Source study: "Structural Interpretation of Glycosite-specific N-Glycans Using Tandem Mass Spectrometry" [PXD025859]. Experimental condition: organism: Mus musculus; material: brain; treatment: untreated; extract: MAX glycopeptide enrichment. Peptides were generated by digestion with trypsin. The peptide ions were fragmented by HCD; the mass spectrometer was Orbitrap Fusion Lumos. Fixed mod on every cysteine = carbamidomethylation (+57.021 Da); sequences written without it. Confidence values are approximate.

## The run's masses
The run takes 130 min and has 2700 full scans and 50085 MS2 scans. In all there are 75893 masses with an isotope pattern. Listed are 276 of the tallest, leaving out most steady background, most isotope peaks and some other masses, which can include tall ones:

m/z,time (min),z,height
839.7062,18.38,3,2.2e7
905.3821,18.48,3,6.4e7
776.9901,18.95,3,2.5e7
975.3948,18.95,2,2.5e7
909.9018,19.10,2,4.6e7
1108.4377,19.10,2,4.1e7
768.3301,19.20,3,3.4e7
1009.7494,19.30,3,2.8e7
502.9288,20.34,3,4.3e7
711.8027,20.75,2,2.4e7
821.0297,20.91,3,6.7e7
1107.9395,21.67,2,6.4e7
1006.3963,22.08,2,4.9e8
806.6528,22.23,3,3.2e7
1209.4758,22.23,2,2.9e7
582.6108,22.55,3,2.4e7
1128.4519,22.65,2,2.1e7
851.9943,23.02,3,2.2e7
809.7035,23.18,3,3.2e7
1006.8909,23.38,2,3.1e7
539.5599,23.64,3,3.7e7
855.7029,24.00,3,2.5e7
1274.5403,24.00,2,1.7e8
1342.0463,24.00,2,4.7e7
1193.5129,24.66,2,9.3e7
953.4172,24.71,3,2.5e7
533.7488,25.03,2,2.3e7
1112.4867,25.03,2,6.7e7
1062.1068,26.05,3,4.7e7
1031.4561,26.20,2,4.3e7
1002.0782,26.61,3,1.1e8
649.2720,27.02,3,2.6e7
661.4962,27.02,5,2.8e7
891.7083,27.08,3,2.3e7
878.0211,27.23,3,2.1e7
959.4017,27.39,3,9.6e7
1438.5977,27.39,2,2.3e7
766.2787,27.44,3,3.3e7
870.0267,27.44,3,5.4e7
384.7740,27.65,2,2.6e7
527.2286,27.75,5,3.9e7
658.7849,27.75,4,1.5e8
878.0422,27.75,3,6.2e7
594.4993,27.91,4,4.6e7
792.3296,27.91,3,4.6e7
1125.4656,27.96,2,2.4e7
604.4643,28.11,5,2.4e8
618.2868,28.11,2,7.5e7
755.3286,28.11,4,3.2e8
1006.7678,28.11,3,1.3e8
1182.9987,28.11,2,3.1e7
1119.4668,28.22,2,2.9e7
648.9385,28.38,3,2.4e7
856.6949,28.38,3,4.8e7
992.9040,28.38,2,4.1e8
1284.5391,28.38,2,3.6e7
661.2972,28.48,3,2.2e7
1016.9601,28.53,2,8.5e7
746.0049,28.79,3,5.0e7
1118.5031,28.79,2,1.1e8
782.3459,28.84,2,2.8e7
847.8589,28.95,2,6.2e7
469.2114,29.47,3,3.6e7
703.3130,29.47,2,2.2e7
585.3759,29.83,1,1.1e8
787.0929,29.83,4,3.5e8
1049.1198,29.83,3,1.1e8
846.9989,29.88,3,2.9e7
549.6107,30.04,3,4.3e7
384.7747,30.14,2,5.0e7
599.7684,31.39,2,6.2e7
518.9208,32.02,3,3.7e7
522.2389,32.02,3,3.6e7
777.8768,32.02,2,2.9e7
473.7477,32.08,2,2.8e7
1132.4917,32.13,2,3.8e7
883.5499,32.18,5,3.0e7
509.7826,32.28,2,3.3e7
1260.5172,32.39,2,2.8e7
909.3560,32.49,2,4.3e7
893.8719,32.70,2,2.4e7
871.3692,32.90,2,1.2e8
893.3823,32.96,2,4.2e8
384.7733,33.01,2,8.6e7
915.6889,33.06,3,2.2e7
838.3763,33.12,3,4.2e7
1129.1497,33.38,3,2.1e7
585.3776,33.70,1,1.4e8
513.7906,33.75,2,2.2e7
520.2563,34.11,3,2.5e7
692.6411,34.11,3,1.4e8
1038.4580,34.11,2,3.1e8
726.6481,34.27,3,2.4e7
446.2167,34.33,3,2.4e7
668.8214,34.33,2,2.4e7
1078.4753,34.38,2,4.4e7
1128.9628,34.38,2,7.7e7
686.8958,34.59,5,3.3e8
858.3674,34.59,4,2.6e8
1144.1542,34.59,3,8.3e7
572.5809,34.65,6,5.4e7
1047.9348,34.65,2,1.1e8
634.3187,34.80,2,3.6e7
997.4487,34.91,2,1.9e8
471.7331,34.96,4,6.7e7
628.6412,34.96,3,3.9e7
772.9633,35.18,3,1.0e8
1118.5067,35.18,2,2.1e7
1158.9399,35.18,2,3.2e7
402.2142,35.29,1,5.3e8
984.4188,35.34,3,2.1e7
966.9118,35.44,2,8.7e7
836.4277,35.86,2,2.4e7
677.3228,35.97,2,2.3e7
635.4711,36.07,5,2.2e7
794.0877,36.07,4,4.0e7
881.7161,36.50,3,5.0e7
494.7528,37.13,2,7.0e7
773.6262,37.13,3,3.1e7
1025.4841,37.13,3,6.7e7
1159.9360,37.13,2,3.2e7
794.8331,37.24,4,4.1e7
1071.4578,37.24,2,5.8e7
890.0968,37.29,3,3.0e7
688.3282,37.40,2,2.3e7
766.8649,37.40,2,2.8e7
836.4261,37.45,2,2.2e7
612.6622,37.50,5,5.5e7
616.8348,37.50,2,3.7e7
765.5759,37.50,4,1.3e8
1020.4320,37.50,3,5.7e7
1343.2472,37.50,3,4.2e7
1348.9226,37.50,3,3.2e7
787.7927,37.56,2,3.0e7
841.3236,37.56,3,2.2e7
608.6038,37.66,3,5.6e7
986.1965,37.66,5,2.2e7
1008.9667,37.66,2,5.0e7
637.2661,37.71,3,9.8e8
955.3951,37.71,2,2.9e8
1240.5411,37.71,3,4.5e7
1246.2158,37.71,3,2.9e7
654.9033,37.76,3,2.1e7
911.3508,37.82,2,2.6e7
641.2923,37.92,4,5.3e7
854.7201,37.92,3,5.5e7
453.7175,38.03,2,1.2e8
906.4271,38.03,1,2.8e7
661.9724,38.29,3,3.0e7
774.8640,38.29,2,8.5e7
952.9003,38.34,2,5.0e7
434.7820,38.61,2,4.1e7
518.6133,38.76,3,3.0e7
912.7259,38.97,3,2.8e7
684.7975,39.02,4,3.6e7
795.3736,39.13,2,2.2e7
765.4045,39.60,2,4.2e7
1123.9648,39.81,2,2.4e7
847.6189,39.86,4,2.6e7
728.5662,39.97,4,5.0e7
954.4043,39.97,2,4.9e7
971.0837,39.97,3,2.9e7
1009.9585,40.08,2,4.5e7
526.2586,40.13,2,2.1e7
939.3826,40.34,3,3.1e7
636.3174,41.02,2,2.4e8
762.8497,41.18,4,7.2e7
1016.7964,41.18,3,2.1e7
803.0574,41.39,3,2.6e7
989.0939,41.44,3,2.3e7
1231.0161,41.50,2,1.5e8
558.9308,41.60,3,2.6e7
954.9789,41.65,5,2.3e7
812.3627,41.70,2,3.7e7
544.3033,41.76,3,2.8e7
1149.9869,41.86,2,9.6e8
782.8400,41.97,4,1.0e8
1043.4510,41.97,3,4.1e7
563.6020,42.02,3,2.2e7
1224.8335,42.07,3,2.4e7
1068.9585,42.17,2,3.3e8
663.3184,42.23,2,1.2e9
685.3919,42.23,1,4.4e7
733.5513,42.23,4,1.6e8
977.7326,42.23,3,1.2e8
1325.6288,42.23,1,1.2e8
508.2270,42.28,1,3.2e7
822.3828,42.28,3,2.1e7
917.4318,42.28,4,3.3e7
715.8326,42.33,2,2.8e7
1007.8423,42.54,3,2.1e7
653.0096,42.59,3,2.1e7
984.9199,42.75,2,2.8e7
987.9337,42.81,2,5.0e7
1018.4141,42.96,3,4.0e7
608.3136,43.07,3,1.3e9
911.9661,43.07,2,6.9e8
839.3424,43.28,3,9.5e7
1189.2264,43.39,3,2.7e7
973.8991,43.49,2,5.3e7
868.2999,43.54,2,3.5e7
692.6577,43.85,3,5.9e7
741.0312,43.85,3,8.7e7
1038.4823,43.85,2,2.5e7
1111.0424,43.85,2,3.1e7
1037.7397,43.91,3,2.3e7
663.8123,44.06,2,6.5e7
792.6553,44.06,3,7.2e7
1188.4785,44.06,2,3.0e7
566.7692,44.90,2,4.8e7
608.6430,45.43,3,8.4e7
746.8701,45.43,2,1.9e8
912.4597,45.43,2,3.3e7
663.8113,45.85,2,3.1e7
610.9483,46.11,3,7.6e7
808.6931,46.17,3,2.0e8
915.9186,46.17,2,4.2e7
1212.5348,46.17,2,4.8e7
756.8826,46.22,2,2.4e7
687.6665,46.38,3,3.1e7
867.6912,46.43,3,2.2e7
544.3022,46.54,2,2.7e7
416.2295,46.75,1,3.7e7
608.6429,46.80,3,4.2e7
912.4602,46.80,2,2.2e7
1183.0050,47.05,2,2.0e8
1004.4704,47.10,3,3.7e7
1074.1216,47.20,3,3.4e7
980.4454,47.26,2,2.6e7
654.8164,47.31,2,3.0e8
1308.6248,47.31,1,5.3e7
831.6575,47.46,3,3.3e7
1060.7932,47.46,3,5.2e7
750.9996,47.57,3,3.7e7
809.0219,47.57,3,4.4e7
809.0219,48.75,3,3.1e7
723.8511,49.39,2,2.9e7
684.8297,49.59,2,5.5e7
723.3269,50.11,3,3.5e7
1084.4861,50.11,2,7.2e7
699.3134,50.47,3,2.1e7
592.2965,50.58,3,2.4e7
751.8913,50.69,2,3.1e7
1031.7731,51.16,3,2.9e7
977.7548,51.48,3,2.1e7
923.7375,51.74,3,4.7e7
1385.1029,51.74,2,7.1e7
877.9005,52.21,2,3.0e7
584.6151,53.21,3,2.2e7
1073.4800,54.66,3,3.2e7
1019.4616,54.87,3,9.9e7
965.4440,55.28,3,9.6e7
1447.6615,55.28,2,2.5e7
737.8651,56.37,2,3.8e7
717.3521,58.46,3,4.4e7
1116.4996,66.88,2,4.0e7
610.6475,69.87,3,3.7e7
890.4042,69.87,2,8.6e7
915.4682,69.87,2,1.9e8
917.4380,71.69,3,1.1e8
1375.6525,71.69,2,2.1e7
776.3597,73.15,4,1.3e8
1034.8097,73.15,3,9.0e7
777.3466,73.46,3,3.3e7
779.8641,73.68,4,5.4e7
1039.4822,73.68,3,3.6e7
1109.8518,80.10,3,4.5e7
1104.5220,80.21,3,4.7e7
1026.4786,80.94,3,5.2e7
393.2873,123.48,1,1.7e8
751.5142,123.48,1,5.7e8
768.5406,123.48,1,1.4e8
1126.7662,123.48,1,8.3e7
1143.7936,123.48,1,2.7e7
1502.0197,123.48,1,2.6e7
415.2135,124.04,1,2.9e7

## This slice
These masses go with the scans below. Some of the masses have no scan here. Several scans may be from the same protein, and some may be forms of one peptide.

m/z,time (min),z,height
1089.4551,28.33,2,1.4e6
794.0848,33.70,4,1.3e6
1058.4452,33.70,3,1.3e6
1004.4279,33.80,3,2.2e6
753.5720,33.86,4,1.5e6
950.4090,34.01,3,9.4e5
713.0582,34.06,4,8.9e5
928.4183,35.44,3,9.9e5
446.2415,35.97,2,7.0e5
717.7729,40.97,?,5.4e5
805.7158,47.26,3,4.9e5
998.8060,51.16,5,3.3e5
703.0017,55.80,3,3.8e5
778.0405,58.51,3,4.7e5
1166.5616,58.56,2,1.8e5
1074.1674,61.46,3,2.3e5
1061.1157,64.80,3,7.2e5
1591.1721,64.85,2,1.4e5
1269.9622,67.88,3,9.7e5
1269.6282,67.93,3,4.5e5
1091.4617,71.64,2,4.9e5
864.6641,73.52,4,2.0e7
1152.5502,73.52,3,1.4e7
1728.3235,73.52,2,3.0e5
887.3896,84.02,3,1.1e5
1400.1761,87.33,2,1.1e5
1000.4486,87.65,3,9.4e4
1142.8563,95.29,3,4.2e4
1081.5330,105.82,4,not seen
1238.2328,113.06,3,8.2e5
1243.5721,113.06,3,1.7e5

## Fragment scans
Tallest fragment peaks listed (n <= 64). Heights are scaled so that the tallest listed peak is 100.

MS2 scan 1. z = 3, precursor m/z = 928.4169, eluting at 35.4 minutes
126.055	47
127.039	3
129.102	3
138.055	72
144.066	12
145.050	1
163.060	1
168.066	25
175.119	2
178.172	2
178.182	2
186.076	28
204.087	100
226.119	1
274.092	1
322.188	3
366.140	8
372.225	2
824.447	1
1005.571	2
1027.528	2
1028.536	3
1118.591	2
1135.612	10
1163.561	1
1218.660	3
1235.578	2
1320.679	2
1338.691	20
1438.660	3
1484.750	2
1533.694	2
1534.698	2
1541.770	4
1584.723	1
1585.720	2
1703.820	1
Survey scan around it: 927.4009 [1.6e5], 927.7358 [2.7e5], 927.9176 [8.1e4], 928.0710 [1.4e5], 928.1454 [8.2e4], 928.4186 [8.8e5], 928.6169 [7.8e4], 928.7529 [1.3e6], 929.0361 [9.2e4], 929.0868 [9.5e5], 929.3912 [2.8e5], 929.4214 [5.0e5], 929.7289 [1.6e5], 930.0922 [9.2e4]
Top hit: not identified

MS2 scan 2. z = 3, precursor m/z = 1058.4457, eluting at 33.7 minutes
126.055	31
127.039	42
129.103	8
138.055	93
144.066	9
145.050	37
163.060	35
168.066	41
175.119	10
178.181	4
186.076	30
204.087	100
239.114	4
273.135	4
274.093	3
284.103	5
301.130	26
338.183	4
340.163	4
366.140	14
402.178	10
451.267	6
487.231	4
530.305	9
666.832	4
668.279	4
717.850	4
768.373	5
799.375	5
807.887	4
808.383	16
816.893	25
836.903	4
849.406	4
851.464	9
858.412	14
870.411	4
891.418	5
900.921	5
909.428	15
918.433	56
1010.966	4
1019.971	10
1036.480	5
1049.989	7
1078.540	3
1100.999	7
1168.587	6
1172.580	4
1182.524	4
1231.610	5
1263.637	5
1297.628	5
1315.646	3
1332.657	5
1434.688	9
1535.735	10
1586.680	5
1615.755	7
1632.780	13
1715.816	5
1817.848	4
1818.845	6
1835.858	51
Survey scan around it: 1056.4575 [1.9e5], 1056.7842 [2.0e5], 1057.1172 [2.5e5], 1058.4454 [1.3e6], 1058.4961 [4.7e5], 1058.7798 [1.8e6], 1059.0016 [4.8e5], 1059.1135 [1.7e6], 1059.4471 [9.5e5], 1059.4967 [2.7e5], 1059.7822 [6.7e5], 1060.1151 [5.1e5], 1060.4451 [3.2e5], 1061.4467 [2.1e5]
Top hit: YHTHEN(HexNAc2Hex7)GTLEIYR
Match probability: 90%
Identified fragments:
* 138.06 = HexNAc fragment
* 144.07 = HexNAc fragment
* 168.07 = HexNAc-2H2O
* 175.12 = y1
* 186.08 = HexNAc-H2O
* 204.09 = HexNAc
* 239.11 = int(HT)
* 273.14 = a2
* 301.13 = b2
* 338.18 = y2
* 366.14 = HexHexNAc
* 402.18 = b3
* 451.27 = y3
* 666.83 = y11²⁺
* 668.28 = b5
* 816.89 = Y0²⁺
* 851.46 = y7
* 918.43 = Y1²⁺
* 1019.97 = Y2²⁺
* 1101.00 = Y3²⁺
* 1182.52 = b10
* 1231.61 = y10
* 1332.66 = y11
* 1632.78 = Y0
* 1835.86 = Y1

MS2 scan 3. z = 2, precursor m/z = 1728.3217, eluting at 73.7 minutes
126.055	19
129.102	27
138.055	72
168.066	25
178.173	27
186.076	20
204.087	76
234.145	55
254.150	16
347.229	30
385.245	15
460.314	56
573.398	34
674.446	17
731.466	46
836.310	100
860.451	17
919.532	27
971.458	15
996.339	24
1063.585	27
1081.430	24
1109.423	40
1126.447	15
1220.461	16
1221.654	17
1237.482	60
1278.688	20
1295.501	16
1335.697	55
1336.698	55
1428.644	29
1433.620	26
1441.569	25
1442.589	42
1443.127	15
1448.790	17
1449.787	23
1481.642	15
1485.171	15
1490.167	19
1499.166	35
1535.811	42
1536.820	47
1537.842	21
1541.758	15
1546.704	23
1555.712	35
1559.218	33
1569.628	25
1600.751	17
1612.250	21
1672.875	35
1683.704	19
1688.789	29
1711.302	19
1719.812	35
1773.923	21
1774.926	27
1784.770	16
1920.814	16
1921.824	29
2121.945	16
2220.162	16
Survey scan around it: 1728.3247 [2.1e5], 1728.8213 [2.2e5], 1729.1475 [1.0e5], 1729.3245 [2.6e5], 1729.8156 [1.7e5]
Top hit: KESESCDCLQGFQLTHSLGGGTGSGMGTLLISK
Match probability: 99%
Identified fragments:
* 129.10 = y1-H2O
* 234.15 = y2
* 347.23 = y3
* 385.25 = int(GTLL)
* 460.31 = y4
* 573.40 = y5
* 674.45 = y6
* 731.47 = y7
* 836.31 = b7
* 919.53 = y9
* 996.34 = b8
* 1063.59 = y11
* 1081.43 = a9
* 1109.42 = b9
* 1220.46 = b10-NH3
* 1221.65 = y13
* 1237.48 = b10
* 1278.69 = y14
* 1335.70 = y15
* 1336.70 = y15 iso1
* 1433.62 = b28-NH3²⁺
* 1441.57 = b12
* 1448.79 = y16
* 1449.79 = y16 iso1
* 1490.17 = b29-NH3²⁺
* 1535.81 = y17
* 1536.82 = y17 iso1
* 1546.70 = b30-NH3²⁺
* 1569.63 = b13
* 1672.88 = y18
* 1719.81 = precursor-NH3²⁺
* 1773.92 = y19
* 1774.93 = y19 iso1
* 1920.81 = b16
* 1921.82 = b16 iso1

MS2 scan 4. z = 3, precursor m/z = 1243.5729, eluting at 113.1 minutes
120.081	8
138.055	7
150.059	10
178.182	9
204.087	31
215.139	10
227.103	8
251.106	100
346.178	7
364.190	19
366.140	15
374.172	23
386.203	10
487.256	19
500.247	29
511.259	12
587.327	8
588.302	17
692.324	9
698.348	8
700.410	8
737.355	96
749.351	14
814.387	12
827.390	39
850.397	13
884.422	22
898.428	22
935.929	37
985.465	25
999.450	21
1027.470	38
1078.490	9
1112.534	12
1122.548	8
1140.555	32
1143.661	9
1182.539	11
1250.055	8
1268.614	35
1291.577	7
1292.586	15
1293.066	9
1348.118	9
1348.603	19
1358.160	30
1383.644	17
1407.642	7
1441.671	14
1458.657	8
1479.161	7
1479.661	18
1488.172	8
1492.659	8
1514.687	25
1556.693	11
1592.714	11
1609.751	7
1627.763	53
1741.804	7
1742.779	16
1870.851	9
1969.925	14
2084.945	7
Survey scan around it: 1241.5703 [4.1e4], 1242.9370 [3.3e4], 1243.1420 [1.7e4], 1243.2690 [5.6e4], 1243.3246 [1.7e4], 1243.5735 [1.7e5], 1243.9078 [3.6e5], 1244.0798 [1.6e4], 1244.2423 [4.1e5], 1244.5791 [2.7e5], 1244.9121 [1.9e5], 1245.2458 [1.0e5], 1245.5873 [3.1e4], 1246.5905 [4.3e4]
Top hit: SLGQNPTEAELQDM(ox)VGEVDADGSGTIDFPEFLSLM
Match probability: 75%
Not ruled out: SLGQNPTEAELQDMVGEVDADGSGTIDFP(ox)EFLSLM 10%; SLGQNPTEAELQDMVGEVDADGSGTIDFPEFLSLM(ox) 5%
Identified fragments for the leading candidate:
* 120.08 = immonium F
* 150.06 = y1
* 374.17 = int(FPE)
* 386.20 = b4
* 487.26 = int(PEFL)
* 500.25 = b5
* 698.35 = b7
* 827.39 = b8
* 898.43 = b9
* 1027.47 = b10
* 1122.55 = b11-H2O
* 1140.56 = b11
* 1268.61 = b12
* 1383.64 = b13

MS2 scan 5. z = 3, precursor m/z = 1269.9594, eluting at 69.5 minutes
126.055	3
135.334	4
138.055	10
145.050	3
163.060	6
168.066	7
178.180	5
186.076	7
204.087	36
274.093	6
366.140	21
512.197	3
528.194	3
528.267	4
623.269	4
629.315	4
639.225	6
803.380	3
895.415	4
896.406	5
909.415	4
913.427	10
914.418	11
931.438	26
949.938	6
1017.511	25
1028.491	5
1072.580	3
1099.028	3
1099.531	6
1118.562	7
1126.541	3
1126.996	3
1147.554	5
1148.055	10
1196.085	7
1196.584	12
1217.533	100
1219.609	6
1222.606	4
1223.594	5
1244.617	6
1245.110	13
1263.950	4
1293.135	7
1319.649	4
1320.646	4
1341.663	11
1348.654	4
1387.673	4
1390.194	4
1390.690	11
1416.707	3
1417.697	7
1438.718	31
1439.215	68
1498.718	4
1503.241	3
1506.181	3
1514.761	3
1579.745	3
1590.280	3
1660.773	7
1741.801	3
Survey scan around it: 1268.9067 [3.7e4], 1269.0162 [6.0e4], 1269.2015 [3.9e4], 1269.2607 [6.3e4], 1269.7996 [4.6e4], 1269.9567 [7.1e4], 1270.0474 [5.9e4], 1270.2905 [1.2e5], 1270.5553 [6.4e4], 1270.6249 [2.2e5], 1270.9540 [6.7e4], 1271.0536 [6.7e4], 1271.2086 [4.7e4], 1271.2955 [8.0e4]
Top hit: ALDEVTSSQPPPPPPPPPPTQEAQETTPSLDEELSK with an M+1 precursor
Match probability: 85%
Not ruled out: other 15%
Identified fragments:
* 528.27 = b5
* 629.32 = b6
* 803.38 = b8
* 913.43 = b9-H2O
* 914.42 = b9-NH3
* 931.44 = b9
* 1017.51 = y9
* 1028.49 = b10
* 1099.03 = y20²⁺
* 1099.53 = y20²⁺ iso1
* 1118.56 = y10
* 1147.55 = y21²⁺
* 1148.06 = y21²⁺ iso1
* 1196.09 = y22²⁺
* 1196.58 = y22²⁺ iso1
* 1219.61 = y11
* 1222.61 = b12
* 1244.62 = y23²⁺
* 1245.11 = y23²⁺ iso1
* 1263.95 = precursor-NH3³⁺
* 1293.14 = y24²⁺
* 1319.65 = b13
* 1320.65 = b13 iso1
* 1341.66 = y25²⁺
* 1348.65 = y12
* 1390.19 = y26²⁺
* 1390.69 = y26²⁺ iso1
* 1416.71 = b14
* 1438.72 = y27²⁺
* 1439.22 = y27²⁺ iso1

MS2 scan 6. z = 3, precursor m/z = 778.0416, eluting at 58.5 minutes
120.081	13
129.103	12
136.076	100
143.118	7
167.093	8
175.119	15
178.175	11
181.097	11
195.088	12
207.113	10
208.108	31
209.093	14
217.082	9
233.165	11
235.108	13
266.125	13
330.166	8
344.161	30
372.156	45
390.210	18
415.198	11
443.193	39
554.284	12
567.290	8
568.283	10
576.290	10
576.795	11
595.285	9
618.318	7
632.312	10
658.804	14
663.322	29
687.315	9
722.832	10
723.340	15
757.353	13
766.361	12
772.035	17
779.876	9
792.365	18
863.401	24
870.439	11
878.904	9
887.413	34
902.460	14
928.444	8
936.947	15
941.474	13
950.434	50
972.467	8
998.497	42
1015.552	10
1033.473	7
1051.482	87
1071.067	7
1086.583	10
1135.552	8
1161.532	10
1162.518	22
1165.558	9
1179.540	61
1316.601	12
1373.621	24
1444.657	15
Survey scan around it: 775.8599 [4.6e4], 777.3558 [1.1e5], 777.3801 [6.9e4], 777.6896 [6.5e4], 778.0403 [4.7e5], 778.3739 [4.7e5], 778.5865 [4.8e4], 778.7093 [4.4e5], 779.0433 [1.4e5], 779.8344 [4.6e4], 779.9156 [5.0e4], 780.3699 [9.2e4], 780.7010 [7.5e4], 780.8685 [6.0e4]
Top hit: QPYAVSELAGHQTSAESWGTGR
Match probability: 99%
Identified fragments:
* 136.08 = immonium Y
* 167.09 = int(GH-CO)
* 175.12 = y1
* 195.09 = int(GH)
* 207.11 = int(YA-CO)
* 208.11 = b2-H2O
* 209.09 = b2-NH3
* 217.08 = int(SE)
* 235.11 = int(YA)
* 266.13 = int(HQ)
* 330.17 = int(SEL)
* 372.16 = b3-NH3
* 390.21 = y4
* 443.19 = b4-NH3
* 568.28 = b11-H2O²⁺
* 576.29 = y5
* 632.31 = b12-H2O²⁺
* 658.80 = y12²⁺
* 663.32 = y6
* 687.32 = y13²⁺
* 722.83 = y14²⁺
* 723.34 = y14²⁺ iso1
* 757.35 = b7-H2O
* 772.04 = precursor-H2O³⁺
* 792.37 = y7
* 863.40 = y8
* 870.44 = b8-H2O
* 878.90 = b17²⁺
* 887.41 = y17²⁺
* 936.95 = y18²⁺
* 941.47 = b9-H2O
* 950.43 = y9
* 972.47 = y19²⁺
* 998.50 = b10-H2O
* 1033.47 = y10-H2O
* 1051.48 = y10
* 1135.55 = b11-H2O
* 1161.53 = y11-H2O
* 1162.52 = y11-NH3
* 1179.54 = y11
* 1316.60 = y12
* 1373.62 = y13
* 1444.66 = y14

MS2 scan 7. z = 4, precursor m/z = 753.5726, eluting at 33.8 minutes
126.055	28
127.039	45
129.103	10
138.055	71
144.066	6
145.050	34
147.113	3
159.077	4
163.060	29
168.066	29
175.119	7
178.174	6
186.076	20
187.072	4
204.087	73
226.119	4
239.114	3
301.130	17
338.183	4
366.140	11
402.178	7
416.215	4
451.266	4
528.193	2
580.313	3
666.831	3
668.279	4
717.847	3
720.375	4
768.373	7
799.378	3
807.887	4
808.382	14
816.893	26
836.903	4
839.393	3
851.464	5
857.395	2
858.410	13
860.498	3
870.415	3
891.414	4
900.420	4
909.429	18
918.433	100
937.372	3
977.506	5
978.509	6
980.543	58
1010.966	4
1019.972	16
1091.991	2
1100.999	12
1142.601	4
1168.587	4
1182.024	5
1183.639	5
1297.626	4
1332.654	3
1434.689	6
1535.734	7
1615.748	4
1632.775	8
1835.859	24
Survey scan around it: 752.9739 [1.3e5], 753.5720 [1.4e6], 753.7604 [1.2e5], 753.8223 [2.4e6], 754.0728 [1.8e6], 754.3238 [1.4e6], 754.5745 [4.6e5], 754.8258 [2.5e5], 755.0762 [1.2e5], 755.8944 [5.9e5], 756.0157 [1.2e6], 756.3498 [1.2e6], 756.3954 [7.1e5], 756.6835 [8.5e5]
Top hit: YHTHEN(HexNAc2Hex6)GTLEIYR
Match probability: 90%
Identified fragments:
* 138.06 = HexNAc fragment
* 144.07 = HexNAc fragment
* 159.08 = int(GT)
* 168.07 = HexNAc-2H2O
* 175.12 = y1
* 186.08 = HexNAc-H2O
* 204.09 = HexNAc
* 239.11 = int(HT)
* 301.13 = b2
* 338.18 = y2
* 366.14 = HexHexNAc
* 402.18 = b3
* 451.27 = y3
* 528.19 = Hex2HexNAc
* 580.31 = y4
* 666.83 = y11²⁺
* 668.28 = b5
* 816.89 = Y0²⁺
* 851.46 = y7
* 918.43 = Y1²⁺
* 1019.97 = Y2²⁺
* 1101.00 = Y3²⁺
* 1182.02 = Y4²⁺
* 1332.65 = y11
* 1632.78 = Y0
* 1835.86 = Y1

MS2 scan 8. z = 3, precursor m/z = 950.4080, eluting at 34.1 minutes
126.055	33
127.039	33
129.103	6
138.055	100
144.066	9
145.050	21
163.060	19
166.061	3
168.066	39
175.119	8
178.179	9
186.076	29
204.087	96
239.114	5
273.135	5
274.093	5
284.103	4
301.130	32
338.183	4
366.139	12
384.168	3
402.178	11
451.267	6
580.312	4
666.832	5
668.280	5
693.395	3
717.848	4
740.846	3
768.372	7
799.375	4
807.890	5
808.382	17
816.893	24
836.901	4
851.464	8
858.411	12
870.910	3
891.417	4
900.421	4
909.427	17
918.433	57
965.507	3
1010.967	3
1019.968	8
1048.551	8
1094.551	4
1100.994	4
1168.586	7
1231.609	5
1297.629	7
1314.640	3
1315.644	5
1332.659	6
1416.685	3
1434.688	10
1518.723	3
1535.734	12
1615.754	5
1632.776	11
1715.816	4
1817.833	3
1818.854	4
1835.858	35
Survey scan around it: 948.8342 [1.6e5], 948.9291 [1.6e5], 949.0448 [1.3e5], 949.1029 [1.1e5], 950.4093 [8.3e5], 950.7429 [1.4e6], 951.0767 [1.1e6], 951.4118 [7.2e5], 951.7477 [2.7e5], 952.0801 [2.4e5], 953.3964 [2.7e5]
Top hit: YHTHEN(HexNAc2Hex5)GTLEIYR
Match probability: 90%
Identified fragments:
* 138.06 = HexNAc fragment
* 144.07 = HexNAc fragment
* 168.07 = HexNAc-2H2O
* 175.12 = y1
* 186.08 = HexNAc-H2O
* 204.09 = HexNAc
* 239.11 = int(HT)
* 273.14 = a2
* 301.13 = b2
* 338.18 = y2
* 366.14 = HexHexNAc
* 384.17 = b3-H2O
* 402.18 = b3
* 451.27 = y3
* 580.31 = y4
* 666.83 = y11²⁺
* 668.28 = b5
* 693.40 = y5
* 816.89 = Y0²⁺
* 851.46 = y7
* 918.43 = Y1²⁺
* 965.51 = y8
* 1019.97 = Y2²⁺
* 1094.55 = y9
* 1100.99 = Y3²⁺
* 1231.61 = y10
* 1314.64 = y11-H2O
* 1315.64 = y11-H2O iso1
* 1332.66 = y11
* 1632.78 = Y0
* 1835.86 = Y1

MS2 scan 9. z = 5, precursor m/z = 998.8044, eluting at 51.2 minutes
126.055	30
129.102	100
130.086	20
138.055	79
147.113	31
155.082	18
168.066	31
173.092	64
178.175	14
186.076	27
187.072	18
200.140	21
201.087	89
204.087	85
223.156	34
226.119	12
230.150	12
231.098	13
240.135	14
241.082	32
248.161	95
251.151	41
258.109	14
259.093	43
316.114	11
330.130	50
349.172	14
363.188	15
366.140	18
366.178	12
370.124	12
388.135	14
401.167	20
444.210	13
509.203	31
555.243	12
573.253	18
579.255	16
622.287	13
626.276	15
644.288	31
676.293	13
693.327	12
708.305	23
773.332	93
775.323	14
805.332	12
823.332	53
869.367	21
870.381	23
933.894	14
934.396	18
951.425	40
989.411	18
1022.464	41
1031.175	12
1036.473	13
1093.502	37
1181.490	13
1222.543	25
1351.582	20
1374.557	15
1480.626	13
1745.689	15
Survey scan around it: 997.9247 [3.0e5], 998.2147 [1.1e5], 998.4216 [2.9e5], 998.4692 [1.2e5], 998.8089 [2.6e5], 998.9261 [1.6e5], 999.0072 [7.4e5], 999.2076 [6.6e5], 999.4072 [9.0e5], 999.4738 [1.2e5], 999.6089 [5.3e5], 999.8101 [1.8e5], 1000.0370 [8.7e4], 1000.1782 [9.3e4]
Top hit: no confident match

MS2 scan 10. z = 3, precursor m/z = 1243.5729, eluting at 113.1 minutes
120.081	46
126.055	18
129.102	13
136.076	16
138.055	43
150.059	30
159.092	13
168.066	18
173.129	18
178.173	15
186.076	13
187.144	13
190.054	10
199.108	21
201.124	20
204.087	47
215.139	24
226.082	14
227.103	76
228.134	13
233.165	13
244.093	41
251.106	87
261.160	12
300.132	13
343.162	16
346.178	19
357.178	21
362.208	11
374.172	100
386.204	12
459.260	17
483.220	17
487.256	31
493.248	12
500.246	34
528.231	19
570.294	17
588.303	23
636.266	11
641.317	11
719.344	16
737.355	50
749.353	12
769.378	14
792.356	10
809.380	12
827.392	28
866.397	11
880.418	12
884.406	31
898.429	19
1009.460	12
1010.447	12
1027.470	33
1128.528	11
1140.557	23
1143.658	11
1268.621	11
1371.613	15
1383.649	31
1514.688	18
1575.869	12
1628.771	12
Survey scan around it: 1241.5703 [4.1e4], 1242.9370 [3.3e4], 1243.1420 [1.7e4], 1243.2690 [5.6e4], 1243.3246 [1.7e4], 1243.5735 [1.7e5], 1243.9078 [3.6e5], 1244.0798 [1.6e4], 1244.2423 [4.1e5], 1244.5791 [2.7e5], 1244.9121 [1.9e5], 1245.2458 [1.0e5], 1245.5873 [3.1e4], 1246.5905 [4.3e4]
Top hit: SLGQNPTEAELQDM(ox)VGEVDADGSGTIDFPEFLSLM
Match probability: 85%
Not ruled out: other 15%
Identified fragments:
* 120.08 = immonium F
* 150.06 = y1
* 173.13 = a2
* 201.12 = b2
* 244.09 = int(ADG)
* 300.13 = int(GQN)
* 357.18 = int(LQD)
* 374.17 = int(FPE)
* 386.20 = b4
* 483.22 = b5-NH3
* 487.26 = int(PEFL)
* 500.25 = b5
* 528.23 = int(PTEAE)
* 641.32 = int(PTEAEL)
* 809.38 = b8-H2O
* 827.39 = b8
* 880.42 = b9-H2O
* 898.43 = b9
* 1009.46 = b10-H2O
* 1010.45 = b10-NH3
* 1027.47 = b10
* 1140.56 = b11
* 1268.62 = b12
* 1383.65 = b13
* 1628.77 = y15

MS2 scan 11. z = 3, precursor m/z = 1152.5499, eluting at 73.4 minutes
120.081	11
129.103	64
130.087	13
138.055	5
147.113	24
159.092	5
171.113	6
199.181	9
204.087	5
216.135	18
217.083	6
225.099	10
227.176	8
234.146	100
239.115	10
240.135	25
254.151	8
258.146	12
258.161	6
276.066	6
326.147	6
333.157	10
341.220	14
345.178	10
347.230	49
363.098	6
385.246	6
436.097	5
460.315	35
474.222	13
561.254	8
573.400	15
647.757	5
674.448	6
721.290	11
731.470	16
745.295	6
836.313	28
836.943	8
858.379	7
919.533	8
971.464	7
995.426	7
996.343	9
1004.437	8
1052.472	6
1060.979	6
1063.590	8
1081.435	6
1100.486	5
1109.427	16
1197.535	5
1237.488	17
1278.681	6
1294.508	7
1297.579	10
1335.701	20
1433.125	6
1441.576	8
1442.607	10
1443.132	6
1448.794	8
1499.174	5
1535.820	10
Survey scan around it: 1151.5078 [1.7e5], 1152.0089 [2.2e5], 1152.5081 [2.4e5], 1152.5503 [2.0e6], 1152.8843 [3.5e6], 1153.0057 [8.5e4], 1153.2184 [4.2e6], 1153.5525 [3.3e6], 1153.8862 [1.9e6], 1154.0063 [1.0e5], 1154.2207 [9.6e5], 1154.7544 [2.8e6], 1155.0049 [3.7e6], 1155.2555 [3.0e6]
Same neutral mass as scan 3, at another charge and at about the same time. Recurring here: that scan's y6, y7, y9, y11, y14, y15, y16 and y17.
Top hit: KESESCDCLQGFQLTHSLGGGTGSGMGTLLISK
Match probability: 99%
Identified fragments:
* 120.08 = immonium F
* 129.10 = y1-H2O
* 130.09 = y1-NH3
* 147.11 = y1
* 171.11 = int(LG)
* 199.18 = int(LL-CO)
* 216.14 = y2-H2O
* 217.08 = int(ES)
* 225.10 = int(HS)
* 227.18 = int(LL)
* 234.15 = y2
* 239.12 = int(TH)
* 240.14 = b2-H2O
* 258.15 = b2
* 276.07 = int(CD)
* 326.15 = int(THS)
* 333.16 = int(QGF)
* 345.18 = b3
* 347.23 = y3
* 363.10 = int(SCD)
* 385.25 = int(GTLL)
* 436.10 = int(CDC)
* 460.32 = y4
* 474.22 = b4
* 561.25 = b5
* 573.40 = y5
* 647.76 = b11²⁺
* 674.45 = y6
* 721.29 = b6
* 731.47 = y7
* 836.31 = b7
* 836.94 = y18²⁺
* 919.53 = y9
* 995.43 = b17-H2O²⁺
* 996.34 = b8
* 1004.44 = b17²⁺
* 1052.47 = b18-NH3²⁺
* 1060.98 = b18²⁺
* 1063.59 = y11
* 1081.44 = a9
* 1109.43 = b9
* 1237.49 = b10
* 1278.68 = y14
* 1294.51 = b11
* 1297.58 = b25²⁺
* 1335.70 = y15
* 1433.13 = b28-H2O²⁺
* 1441.58 = b12
* 1448.79 = y16
* 1535.82 = y17

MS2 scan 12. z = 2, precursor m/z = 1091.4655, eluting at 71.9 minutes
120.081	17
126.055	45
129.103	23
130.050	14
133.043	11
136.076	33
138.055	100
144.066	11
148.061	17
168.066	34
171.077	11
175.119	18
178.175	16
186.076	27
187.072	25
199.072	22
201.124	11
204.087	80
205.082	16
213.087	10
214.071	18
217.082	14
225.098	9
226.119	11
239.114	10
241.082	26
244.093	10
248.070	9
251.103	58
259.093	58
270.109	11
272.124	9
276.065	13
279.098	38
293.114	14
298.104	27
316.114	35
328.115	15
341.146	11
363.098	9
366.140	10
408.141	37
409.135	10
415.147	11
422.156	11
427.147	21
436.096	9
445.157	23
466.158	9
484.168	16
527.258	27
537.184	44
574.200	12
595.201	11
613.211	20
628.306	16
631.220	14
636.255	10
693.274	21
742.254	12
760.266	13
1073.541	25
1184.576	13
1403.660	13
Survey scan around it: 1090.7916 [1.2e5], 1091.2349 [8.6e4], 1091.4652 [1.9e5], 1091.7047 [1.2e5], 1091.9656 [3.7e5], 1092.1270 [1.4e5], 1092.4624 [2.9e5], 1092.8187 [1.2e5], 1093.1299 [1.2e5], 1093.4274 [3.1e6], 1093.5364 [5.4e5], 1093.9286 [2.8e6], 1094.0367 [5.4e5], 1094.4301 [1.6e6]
Top hit: ESESCDCLQGFQLTHSLGGG
Match probability: 60%
Not ruled out: other 40%
Identified fragments:
* 120.08 = immonium F
* 133.04 = immonium C(cam)
* 199.07 = b2-H2O
* 217.08 = b2
* 328.12 = b3-H2O
* 415.15 = b4-H2O
* 527.26 = y6
* 628.31 = y7
* 1073.54 = y11
* 1184.58 = y12-NH3

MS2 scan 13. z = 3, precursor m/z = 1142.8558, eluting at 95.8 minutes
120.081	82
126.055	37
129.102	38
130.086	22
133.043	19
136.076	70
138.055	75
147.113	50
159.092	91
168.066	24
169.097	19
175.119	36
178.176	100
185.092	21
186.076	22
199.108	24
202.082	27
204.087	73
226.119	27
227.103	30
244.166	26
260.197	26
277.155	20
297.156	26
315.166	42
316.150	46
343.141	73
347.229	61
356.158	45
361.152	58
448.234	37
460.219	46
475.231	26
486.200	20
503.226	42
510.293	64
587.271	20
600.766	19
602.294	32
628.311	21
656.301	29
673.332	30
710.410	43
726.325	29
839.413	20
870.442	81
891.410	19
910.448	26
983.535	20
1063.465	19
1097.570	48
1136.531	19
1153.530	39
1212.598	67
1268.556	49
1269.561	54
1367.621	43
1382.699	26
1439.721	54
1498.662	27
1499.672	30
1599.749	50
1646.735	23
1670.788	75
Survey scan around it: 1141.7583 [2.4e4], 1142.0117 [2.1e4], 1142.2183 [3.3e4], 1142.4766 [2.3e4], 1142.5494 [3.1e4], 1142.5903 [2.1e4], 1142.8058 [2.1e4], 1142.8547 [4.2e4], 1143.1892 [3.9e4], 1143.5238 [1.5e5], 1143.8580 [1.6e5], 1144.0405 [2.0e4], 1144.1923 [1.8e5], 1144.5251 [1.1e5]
Top hit: none found
Seems to contain ions of: SSWVMTCAYAPSGNFVACGGLDNICSIYSLK, charge 3, m/z 1143.53; its peaks: y1 147.11, y2 260.20, y3 347.23, b3 361.15, b4 460.22, y4 510.29, y6 710.41, y7 870.44, y9 1097.57, y10 1212.60, y12 1382.70, y13 1439.72, y14 1599.75, y15 1670.79

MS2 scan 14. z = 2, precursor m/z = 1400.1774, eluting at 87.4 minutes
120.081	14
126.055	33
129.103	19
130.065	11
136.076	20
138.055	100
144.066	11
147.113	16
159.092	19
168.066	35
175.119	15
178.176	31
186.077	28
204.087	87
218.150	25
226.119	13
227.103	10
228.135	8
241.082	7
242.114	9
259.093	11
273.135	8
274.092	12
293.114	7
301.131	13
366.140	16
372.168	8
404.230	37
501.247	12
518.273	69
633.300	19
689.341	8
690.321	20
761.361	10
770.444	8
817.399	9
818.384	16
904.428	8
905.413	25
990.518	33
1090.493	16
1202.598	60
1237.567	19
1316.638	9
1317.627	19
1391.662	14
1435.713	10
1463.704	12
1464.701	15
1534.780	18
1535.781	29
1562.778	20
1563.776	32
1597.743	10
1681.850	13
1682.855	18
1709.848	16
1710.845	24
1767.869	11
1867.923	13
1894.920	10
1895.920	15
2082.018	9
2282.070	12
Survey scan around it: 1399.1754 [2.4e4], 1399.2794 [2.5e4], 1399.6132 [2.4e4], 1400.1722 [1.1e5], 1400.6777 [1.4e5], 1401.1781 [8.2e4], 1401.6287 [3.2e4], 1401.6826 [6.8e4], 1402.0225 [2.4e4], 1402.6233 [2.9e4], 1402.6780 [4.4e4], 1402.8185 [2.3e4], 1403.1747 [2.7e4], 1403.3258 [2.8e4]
Top hit: SGPFGQIFRPDNFVFGQSGAGN(deam)NWAK
Match probability: 98%
Identified fragments:
* 120.08 = immonium F
* 129.10 = y1-H2O
* 147.11 = y1
* 159.09 = immonium W
* 218.15 = y2
* 242.11 = b3
* 273.14 = int(NW-CO)
* 301.13 = int(NW)
* 372.17 = int(NWA)
* 404.23 = y3
* 501.25 = y4-NH3
* 518.27 = y4
* 633.30 = y5
* 690.32 = y6
* 761.36 = y7
* 818.38 = y8
* 905.41 = y9
* 990.52 = b9
* 1090.49 = y11
* 1202.60 = b11
* 1237.57 = y12
* 1316.64 = b12
* 1391.66 = precursor-NH3²⁺
* 1435.71 = a13
* 1463.70 = b13
* 1464.70 = b13 iso1
* 1534.78 = a14
* 1535.78 = a14 iso1
* 1562.78 = b14
* 1563.78 = b14 iso1
* 1597.74 = y15
* 1681.85 = a15
* 1682.86 = a15 iso1
* 1709.85 = b15
* 1710.85 = b15 iso1
* 1894.92 = b17
* 1895.92 = b17 iso1
* 2282.07 = b22

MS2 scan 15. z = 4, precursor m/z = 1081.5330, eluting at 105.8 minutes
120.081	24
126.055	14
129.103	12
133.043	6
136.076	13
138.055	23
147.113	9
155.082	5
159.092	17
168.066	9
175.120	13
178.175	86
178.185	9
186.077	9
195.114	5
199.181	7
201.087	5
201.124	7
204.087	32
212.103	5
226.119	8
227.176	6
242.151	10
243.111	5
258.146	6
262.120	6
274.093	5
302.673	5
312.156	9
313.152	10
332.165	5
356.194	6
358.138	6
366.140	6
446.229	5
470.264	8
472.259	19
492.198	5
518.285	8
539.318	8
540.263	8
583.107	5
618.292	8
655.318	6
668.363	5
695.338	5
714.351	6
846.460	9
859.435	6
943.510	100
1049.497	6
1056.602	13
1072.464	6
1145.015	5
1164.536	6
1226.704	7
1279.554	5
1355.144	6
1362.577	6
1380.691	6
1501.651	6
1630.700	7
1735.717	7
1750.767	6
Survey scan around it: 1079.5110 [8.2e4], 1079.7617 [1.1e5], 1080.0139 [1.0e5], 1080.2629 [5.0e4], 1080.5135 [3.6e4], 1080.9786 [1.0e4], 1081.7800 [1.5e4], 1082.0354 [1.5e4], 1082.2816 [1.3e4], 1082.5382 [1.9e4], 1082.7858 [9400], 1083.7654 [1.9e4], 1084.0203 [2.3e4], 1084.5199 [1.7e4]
Top hit: FNAGDLLQIVNQDDANWWQACHVEGGSAGLIPSQLLEEK
Match probability: 90%
Identified fragments:
* 120.08 = immonium F
* 129.10 = y1-H2O
* 133.04 = immonium C(cam)
* 147.11 = y1
* 159.09 = immonium W
* 242.15 = int(AGL)
* 243.11 = int(NAG)
* 258.15 = y2-H2O
* 262.12 = b2
* 313.15 = int(PSQ)
* 358.14 = int(NQD)
* 470.26 = int(DLLQ)
* 472.26 = y8²⁺
* 518.29 = y4
* 539.32 = int(PSQLL)
* 618.29 = b6
* 668.36 = int(PSQLLE)
* 714.35 = b7-NH3
* 846.46 = y7
* 859.44 = b8
* 943.51 = y8
* 1056.60 = y9
* 1226.70 = y11

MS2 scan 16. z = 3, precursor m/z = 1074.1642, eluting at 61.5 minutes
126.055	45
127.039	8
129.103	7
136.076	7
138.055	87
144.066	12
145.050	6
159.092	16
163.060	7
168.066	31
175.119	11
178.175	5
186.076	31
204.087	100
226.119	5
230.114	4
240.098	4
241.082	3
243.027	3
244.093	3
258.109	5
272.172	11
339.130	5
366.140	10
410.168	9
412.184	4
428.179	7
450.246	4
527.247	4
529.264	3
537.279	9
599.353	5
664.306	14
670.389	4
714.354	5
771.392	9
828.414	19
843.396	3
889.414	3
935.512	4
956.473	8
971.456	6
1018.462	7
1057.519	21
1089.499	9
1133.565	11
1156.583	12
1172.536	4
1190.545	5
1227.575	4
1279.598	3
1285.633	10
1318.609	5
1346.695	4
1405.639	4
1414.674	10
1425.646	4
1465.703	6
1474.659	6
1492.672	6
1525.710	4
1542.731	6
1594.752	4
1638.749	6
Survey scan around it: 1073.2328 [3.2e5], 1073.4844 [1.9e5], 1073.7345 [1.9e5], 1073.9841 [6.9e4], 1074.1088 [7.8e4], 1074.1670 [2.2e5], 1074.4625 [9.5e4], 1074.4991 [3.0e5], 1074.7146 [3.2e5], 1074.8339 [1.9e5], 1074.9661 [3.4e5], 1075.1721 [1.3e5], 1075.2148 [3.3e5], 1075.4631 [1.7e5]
Top hit: (pyro)-QGSTAVHPQEATQSSWQEEVTQGPHSFQR
Match probability: 99%
Identified fragments:
* 159.09 = immonium W
* 175.12 = y1
* 339.13 = b4-H2O
* 410.17 = b5-H2O
* 428.18 = b5
* 450.25 = y3
* 527.25 = b6
* 529.26 = y9²⁺
* 537.28 = y4
* 664.31 = b7
* 771.39 = y6
* 828.41 = y7
* 889.41 = b9
* 956.47 = y8
* 1018.46 = b10
* 1057.52 = y9
* 1089.50 = b11
* 1156.58 = y10
* 1172.54 = b12-H2O
* 1190.55 = b12
* 1285.63 = y11
* 1318.61 = b13
* 1405.64 = b14
* 1414.67 = y12
* 1474.66 = b15-H2O
* 1492.67 = b15
* 1525.71 = y13-NH3
* 1542.73 = y13

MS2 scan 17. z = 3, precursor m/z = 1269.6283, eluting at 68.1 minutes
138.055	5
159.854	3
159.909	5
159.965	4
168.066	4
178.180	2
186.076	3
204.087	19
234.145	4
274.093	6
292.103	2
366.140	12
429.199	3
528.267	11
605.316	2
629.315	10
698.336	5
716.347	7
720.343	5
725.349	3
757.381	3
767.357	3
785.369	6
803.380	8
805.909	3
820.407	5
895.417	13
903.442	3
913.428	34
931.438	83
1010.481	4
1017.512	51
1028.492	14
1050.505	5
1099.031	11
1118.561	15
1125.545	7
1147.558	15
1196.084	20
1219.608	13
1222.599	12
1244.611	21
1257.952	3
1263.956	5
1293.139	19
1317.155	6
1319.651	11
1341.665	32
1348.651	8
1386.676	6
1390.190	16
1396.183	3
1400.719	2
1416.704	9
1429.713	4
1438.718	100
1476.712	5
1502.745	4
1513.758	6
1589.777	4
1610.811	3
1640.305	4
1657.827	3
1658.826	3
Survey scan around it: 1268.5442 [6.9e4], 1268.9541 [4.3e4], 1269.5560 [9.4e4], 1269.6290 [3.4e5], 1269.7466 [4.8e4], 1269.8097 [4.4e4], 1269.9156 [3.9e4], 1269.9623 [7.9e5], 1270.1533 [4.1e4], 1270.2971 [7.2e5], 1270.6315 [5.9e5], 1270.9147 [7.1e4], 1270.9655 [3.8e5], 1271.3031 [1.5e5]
Top hit: ALDEVTSSQPPPPPPPPPPTQEAQETTPSLDEELSK
Match probability: 99%
Identified fragments:
* 234.15 = y2
* 429.20 = b4
* 528.27 = b5
* 605.32 = y5
* 629.32 = b6
* 698.34 = b7-H2O
* 716.35 = b7
* 720.34 = y6
* 785.37 = b8-H2O
* 803.38 = b8
* 903.44 = a9
* 913.43 = b9-H2O
* 931.44 = b9
* 1010.48 = b10-H2O
* 1017.51 = y9
* 1028.49 = b10
* 1050.51 = y19²⁺
* 1099.03 = y20²⁺
* 1118.56 = y10
* 1125.55 = b11
* 1147.56 = y21²⁺
* 1196.08 = y22²⁺
* 1219.61 = y11
* 1222.60 = b12
* 1244.61 = y23²⁺
* 1263.96 = precursor-NH3³⁺
* 1293.14 = y24²⁺
* 1319.65 = b13
* 1341.67 = y25²⁺
* 1348.65 = y12
* 1390.19 = y26²⁺
* 1416.70 = b14
* 1429.71 = y27-H2O²⁺
* 1438.72 = y27²⁺
* 1476.71 = y13
* 1502.75 = y28²⁺
* 1513.76 = b15
* 1589.78 = y30²⁺
* 1610.81 = b16
* 1640.31 = y31²⁺

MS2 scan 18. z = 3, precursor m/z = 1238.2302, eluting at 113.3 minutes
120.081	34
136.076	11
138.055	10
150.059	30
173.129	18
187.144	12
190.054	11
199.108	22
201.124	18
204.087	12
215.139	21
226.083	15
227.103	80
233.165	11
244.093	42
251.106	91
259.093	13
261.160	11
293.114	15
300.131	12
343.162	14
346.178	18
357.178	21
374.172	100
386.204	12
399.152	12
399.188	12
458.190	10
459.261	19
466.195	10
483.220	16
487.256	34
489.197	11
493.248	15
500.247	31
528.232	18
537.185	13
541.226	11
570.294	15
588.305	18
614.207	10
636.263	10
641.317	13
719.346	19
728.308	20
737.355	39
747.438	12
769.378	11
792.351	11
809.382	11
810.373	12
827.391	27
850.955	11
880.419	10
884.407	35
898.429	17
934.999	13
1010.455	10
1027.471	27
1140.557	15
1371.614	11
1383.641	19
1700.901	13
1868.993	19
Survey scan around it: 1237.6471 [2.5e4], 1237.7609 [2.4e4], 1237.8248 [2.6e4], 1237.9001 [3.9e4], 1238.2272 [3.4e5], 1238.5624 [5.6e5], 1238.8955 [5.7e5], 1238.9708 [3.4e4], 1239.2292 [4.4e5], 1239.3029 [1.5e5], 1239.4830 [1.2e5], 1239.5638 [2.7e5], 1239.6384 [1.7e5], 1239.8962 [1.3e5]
Against scan 10, the neutral mass is about 16.03 Da lighter. Recurring here: scan 10's b4, b5, b8, b9, b10, b11, b13 and y1.
Top hit: SLGQNPTEAELQDMVGEVDADGSGTIDFPEFLSLM
Match probability: 90%
Identified fragments:
* 120.08 = immonium F
* 150.06 = y1
* 173.13 = a2
* 201.12 = b2
* 244.09 = int(ADG)
* 300.13 = int(GQN)
* 357.18 = int(LQD)
* 374.17 = int(FPE)
* 386.20 = b4
* 399.19 = int(PTEA)
* 483.22 = b5-NH3
* 487.26 = int(PEFL)
* 489.20 = int(DFPE)
* 500.25 = b5
* 528.23 = int(PTEAE)
* 641.32 = int(PTEAEL)
* 809.38 = b8-H2O
* 827.39 = b8
* 880.42 = b9-H2O
* 898.43 = b9
* 1027.47 = b10
* 1140.56 = b11
* 1383.64 = b13

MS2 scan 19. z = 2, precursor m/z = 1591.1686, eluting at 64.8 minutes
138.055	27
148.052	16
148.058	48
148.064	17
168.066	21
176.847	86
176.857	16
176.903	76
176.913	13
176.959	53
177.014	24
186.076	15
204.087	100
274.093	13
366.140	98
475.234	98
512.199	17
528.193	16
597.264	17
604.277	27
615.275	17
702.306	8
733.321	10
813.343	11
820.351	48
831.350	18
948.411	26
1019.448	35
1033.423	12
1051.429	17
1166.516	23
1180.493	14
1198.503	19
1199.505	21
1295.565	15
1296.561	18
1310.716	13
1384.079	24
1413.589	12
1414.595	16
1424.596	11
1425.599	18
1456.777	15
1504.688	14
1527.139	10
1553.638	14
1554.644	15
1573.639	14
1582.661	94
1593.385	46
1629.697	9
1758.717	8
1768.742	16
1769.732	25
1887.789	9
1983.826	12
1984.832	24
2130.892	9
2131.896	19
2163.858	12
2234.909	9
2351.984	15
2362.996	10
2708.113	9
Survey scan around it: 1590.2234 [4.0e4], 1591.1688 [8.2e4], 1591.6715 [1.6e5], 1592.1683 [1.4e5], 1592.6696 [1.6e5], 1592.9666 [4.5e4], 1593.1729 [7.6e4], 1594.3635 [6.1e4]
Top hit: EGTQQASEGYFSQSQEEEFAQSEEPCAK
Match probability: 99%
Identified fragments:
* 475.23 = y4
* 597.26 = b6-H2O
* 604.28 = y5
* 615.28 = b6
* 702.31 = b7
* 733.32 = y6
* 813.34 = b8-H2O
* 820.35 = y7
* 831.35 = b8
* 948.41 = y8
* 1019.45 = y9
* 1033.42 = b10-H2O
* 1051.43 = b10
* 1166.52 = y10
* 1180.49 = b11-H2O
* 1198.50 = b11
* 1199.51 = b11 iso1
* 1295.57 = y11
* 1296.56 = y11 iso1
* 1413.59 = b13
* 1414.60 = b13 iso1
* 1424.60 = y12
* 1425.60 = y12 iso1
* 1553.64 = y13
* 1554.64 = y13 iso1
* 1582.66 = precursor-NH3²⁺
* 1768.74 = y15
* 1769.73 = y15 iso1
* 1983.83 = y17
* 1984.83 = y17 iso1
* 2130.89 = y18
* 2131.90 = y18 iso1

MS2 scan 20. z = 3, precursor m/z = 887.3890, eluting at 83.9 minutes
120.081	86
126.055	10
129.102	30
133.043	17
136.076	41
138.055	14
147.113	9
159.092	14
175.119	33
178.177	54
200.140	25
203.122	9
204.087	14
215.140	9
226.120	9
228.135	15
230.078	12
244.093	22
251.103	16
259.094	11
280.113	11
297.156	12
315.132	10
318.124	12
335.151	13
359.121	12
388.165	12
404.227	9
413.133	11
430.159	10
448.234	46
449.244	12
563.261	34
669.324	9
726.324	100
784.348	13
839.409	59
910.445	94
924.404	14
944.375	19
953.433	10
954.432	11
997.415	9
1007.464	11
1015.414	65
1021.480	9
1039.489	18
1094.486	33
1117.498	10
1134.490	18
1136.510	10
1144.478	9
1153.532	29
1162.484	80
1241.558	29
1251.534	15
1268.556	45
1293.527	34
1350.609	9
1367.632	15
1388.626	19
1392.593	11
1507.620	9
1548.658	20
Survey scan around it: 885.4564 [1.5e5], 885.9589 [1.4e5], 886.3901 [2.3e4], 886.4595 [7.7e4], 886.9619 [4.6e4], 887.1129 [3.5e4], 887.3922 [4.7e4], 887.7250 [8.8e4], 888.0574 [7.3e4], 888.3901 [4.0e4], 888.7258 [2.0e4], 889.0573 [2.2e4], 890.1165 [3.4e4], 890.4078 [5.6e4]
Top hit: no confident match

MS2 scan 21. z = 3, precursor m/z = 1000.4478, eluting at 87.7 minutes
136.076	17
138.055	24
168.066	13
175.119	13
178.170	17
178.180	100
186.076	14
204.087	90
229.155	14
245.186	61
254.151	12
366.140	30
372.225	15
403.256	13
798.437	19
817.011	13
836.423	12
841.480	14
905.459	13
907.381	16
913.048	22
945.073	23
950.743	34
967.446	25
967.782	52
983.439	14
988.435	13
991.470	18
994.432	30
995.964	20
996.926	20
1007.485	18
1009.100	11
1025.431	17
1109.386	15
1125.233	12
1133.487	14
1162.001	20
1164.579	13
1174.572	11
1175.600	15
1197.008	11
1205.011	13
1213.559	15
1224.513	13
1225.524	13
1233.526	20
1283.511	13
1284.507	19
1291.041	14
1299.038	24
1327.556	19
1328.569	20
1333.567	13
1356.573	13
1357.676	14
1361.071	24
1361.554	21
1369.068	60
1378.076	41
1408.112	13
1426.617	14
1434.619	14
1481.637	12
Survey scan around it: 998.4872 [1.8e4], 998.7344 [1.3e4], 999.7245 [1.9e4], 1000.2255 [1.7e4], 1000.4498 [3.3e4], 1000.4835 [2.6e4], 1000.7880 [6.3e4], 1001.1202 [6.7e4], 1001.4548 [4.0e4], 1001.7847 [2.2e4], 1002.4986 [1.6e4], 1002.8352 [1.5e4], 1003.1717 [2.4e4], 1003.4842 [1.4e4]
Top hit: ESESCDCLQGFQLTHSLGGGTGSGMGTLL
Match probability: 90%
Identified fragments:
* 245.19 = y2
* 403.26 = y4
* 836.42 = y9
* 994.43 = precursor-H2O³⁺
* 996.93 = b17²⁺
* 1007.49 = y12
* 1025.43 = b18²⁺
* 1109.39 = b9
* 1205.01 = b23²⁺
* 1224.51 = b24-H2O²⁺
* 1233.53 = b24²⁺
* 1299.04 = b25²⁺
* 1327.56 = b26²⁺
* 1369.07 = b27-H2O²⁺
* 1378.08 = b27²⁺
* 1434.62 = b28²⁺

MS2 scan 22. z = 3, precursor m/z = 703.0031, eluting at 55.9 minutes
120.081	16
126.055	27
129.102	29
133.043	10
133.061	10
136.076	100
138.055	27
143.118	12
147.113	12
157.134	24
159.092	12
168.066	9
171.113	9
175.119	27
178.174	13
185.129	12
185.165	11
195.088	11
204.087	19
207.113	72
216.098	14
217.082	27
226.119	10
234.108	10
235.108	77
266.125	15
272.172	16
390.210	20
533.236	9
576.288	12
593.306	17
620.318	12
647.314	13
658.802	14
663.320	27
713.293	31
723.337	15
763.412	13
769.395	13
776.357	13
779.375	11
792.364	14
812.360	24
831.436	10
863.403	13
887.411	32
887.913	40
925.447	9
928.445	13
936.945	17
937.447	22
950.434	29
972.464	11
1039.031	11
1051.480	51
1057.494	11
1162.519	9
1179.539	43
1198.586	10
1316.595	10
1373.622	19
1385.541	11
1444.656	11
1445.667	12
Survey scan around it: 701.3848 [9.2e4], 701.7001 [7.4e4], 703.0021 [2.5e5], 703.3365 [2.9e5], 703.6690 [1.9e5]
Against scan 6, the neutral mass is about 225.12 Da lighter. The peaks in common include scan 6's y10, y11, y12, y12²⁺, y13, y17²⁺, y18²⁺ and y19²⁺.
Top hit: YAVSELAGHQTSAESWGTGR
Match probability: 99%
Identified fragments:
* 136.08 = immonium Y
* 143.12 = int(AV-CO)
* 157.13 = int(LA-CO)
* 159.09 = immonium W
* 171.11 = int(AV)
* 175.12 = y1
* 185.13 = int(LA)
* 195.09 = int(GH)
* 207.11 = a2
* 216.10 = int(GTG)
* 217.08 = int(SE)
* 235.11 = b2
* 266.13 = int(HQ)
* 390.21 = y4
* 576.29 = y5
* 658.80 = y12²⁺
* 663.32 = y6
* 779.38 = y15²⁺
* 792.36 = y7
* 863.40 = y8
* 887.41 = y17²⁺
* 887.91 = b17²⁺
* 928.45 = b9
* 936.95 = y18²⁺
* 937.45 = y18²⁺ iso1
* 950.43 = y9
* 972.46 = y19²⁺
* 1051.48 = y10
* 1162.52 = y11-NH3
* 1179.54 = y11
* 1316.60 = y12
* 1373.62 = y13

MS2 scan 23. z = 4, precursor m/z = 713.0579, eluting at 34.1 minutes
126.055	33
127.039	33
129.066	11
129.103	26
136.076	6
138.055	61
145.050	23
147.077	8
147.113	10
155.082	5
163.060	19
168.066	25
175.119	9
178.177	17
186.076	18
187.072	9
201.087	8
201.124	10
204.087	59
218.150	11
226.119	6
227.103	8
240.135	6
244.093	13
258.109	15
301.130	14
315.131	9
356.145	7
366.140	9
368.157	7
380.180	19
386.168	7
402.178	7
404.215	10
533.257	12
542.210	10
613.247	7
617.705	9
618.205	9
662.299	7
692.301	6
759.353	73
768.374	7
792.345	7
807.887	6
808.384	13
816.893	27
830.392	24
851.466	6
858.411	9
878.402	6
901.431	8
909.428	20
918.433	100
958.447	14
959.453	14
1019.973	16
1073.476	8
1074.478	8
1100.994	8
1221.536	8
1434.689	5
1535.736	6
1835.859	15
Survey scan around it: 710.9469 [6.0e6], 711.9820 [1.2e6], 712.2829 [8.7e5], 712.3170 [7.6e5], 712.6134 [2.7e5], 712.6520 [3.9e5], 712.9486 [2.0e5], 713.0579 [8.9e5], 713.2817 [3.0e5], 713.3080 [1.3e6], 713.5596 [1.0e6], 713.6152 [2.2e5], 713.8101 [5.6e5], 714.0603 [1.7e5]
Top hit: YHTHEN(HexNAc2Hex5)GTLEIYR
Match probability: 90%
Identified fragments:
* 136.08 = immonium Y
* 138.06 = HexNAc fragment
* 168.07 = HexNAc-2H2O
* 175.12 = y1
* 186.08 = HexNAc-H2O
* 204.09 = HexNAc
* 301.13 = b2
* 366.14 = HexHexNAc
* 368.16 = int(THE)
* 402.18 = b3
* 816.89 = Y0²⁺
* 851.47 = y7
* 918.43 = Y1²⁺
* 1019.97 = Y2²⁺
* 1100.99 = Y3²⁺
* 1835.86 = Y1

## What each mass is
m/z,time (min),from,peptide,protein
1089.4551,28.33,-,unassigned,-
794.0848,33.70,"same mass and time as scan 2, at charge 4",YHTHEN(HexNAc2Hex7)GTLEIYR,Chl1
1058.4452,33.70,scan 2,YHTHEN(HexNAc2Hex7)GTLEIYR,Chl1
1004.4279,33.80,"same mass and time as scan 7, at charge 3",YHTHEN(HexNAc2Hex6)GTLEIYR,Chl1
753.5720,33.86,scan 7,YHTHEN(HexNAc2Hex6)GTLEIYR,Chl1
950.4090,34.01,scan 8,YHTHEN(HexNAc2Hex5)GTLEIYR,Chl1
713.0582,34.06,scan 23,YHTHEN(HexNAc2Hex5)GTLEIYR,Chl1
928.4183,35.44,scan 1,unassigned,-
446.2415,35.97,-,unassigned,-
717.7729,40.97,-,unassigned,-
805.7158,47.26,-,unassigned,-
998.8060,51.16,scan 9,unassigned,-
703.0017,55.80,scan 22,YAVSELAGHQTSAESWGTGR,Rpl4
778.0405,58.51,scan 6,QPYAVSELAGHQTSAESWGTGR,Rpl4
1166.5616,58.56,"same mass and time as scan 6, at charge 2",QPYAVSELAGHQTSAESWGTGR,Rpl4
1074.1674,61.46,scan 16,(pyro)-QGSTAVHPQEATQSSWQEEVTQGPHSFQR,Ank1
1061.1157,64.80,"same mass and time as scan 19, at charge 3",EGTQQASEGYFSQSQEEEFAQSEEPCAK,a variant or close relative of Dbn1
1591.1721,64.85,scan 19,EGTQQASEGYFSQSQEEEFAQSEEPCAK,a variant or close relative of Dbn1
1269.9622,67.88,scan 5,ALDEVTSSQPPPPPPPPPPTQEAQETTPSLDEELSK with an M+1 precursor,Dbn1
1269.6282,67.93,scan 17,ALDEVTSSQPPPPPPPPPPTQEAQETTPSLDEELSK,Dbn1
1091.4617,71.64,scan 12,ESESCDCLQGFQLTHSLGGG (uncertain),"Tubb2b (or a close relative), if the peptide is right"
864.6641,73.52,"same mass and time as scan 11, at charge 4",KESESCDCLQGFQLTHSLGGGTGSGMGTLLISK,Tubb2b (or a close relative)
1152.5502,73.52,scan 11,KESESCDCLQGFQLTHSLGGGTGSGMGTLLISK,Tubb2b (or a close relative)
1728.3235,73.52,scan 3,KESESCDCLQGFQLTHSLGGGTGSGMGTLLISK,Tubb2b (or a close relative)
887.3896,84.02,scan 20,unassigned,-
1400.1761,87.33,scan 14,SGPFGQIFRPDNFVFGQSGAGN(deam)NWAK,Tubb2b (or a close relative)
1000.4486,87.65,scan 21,ESESCDCLQGFQLTHSLGGGTGSGMGTLL,Tubb2b (or a close relative)
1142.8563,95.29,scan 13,unassigned,-
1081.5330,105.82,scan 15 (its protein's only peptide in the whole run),FNAGDLLQIVNQDDANWWQACHVEGGSAGLIPSQLLEEK,Mpp2 (rests on one peptide)
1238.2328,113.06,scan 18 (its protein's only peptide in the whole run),SLGQNPTEAELQDMVGEVDADGSGTIDFPEFLSLM,CCM1 (rests on one peptide)
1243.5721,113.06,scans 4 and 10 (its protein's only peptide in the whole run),SLGQNPTEAELQDM(ox)VGEVDADGSGTIDFPEFLSLM,CCM1 (rests on one peptide)

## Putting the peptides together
- Scans 3, 11, 14 and 21: 3 peptides of Tubulin beta-2B chain (Tubb2b, Q9CWF2). These scans cover residues 78-103 and 122-154 of its 445 residues. Each could also come from a close relative. Scan 12 may belong here too.
- Scans 5, 17 and 19: 2 peptides of Drebrin (Dbn1, Q9QXS6) or of its close relatives.
- Scans 6 and 22: 2 peptides of Large ribosomal subunit protein uL4 (Rpl4, Q9D8E6). These scans cover residues 50-71 of its 419 residues.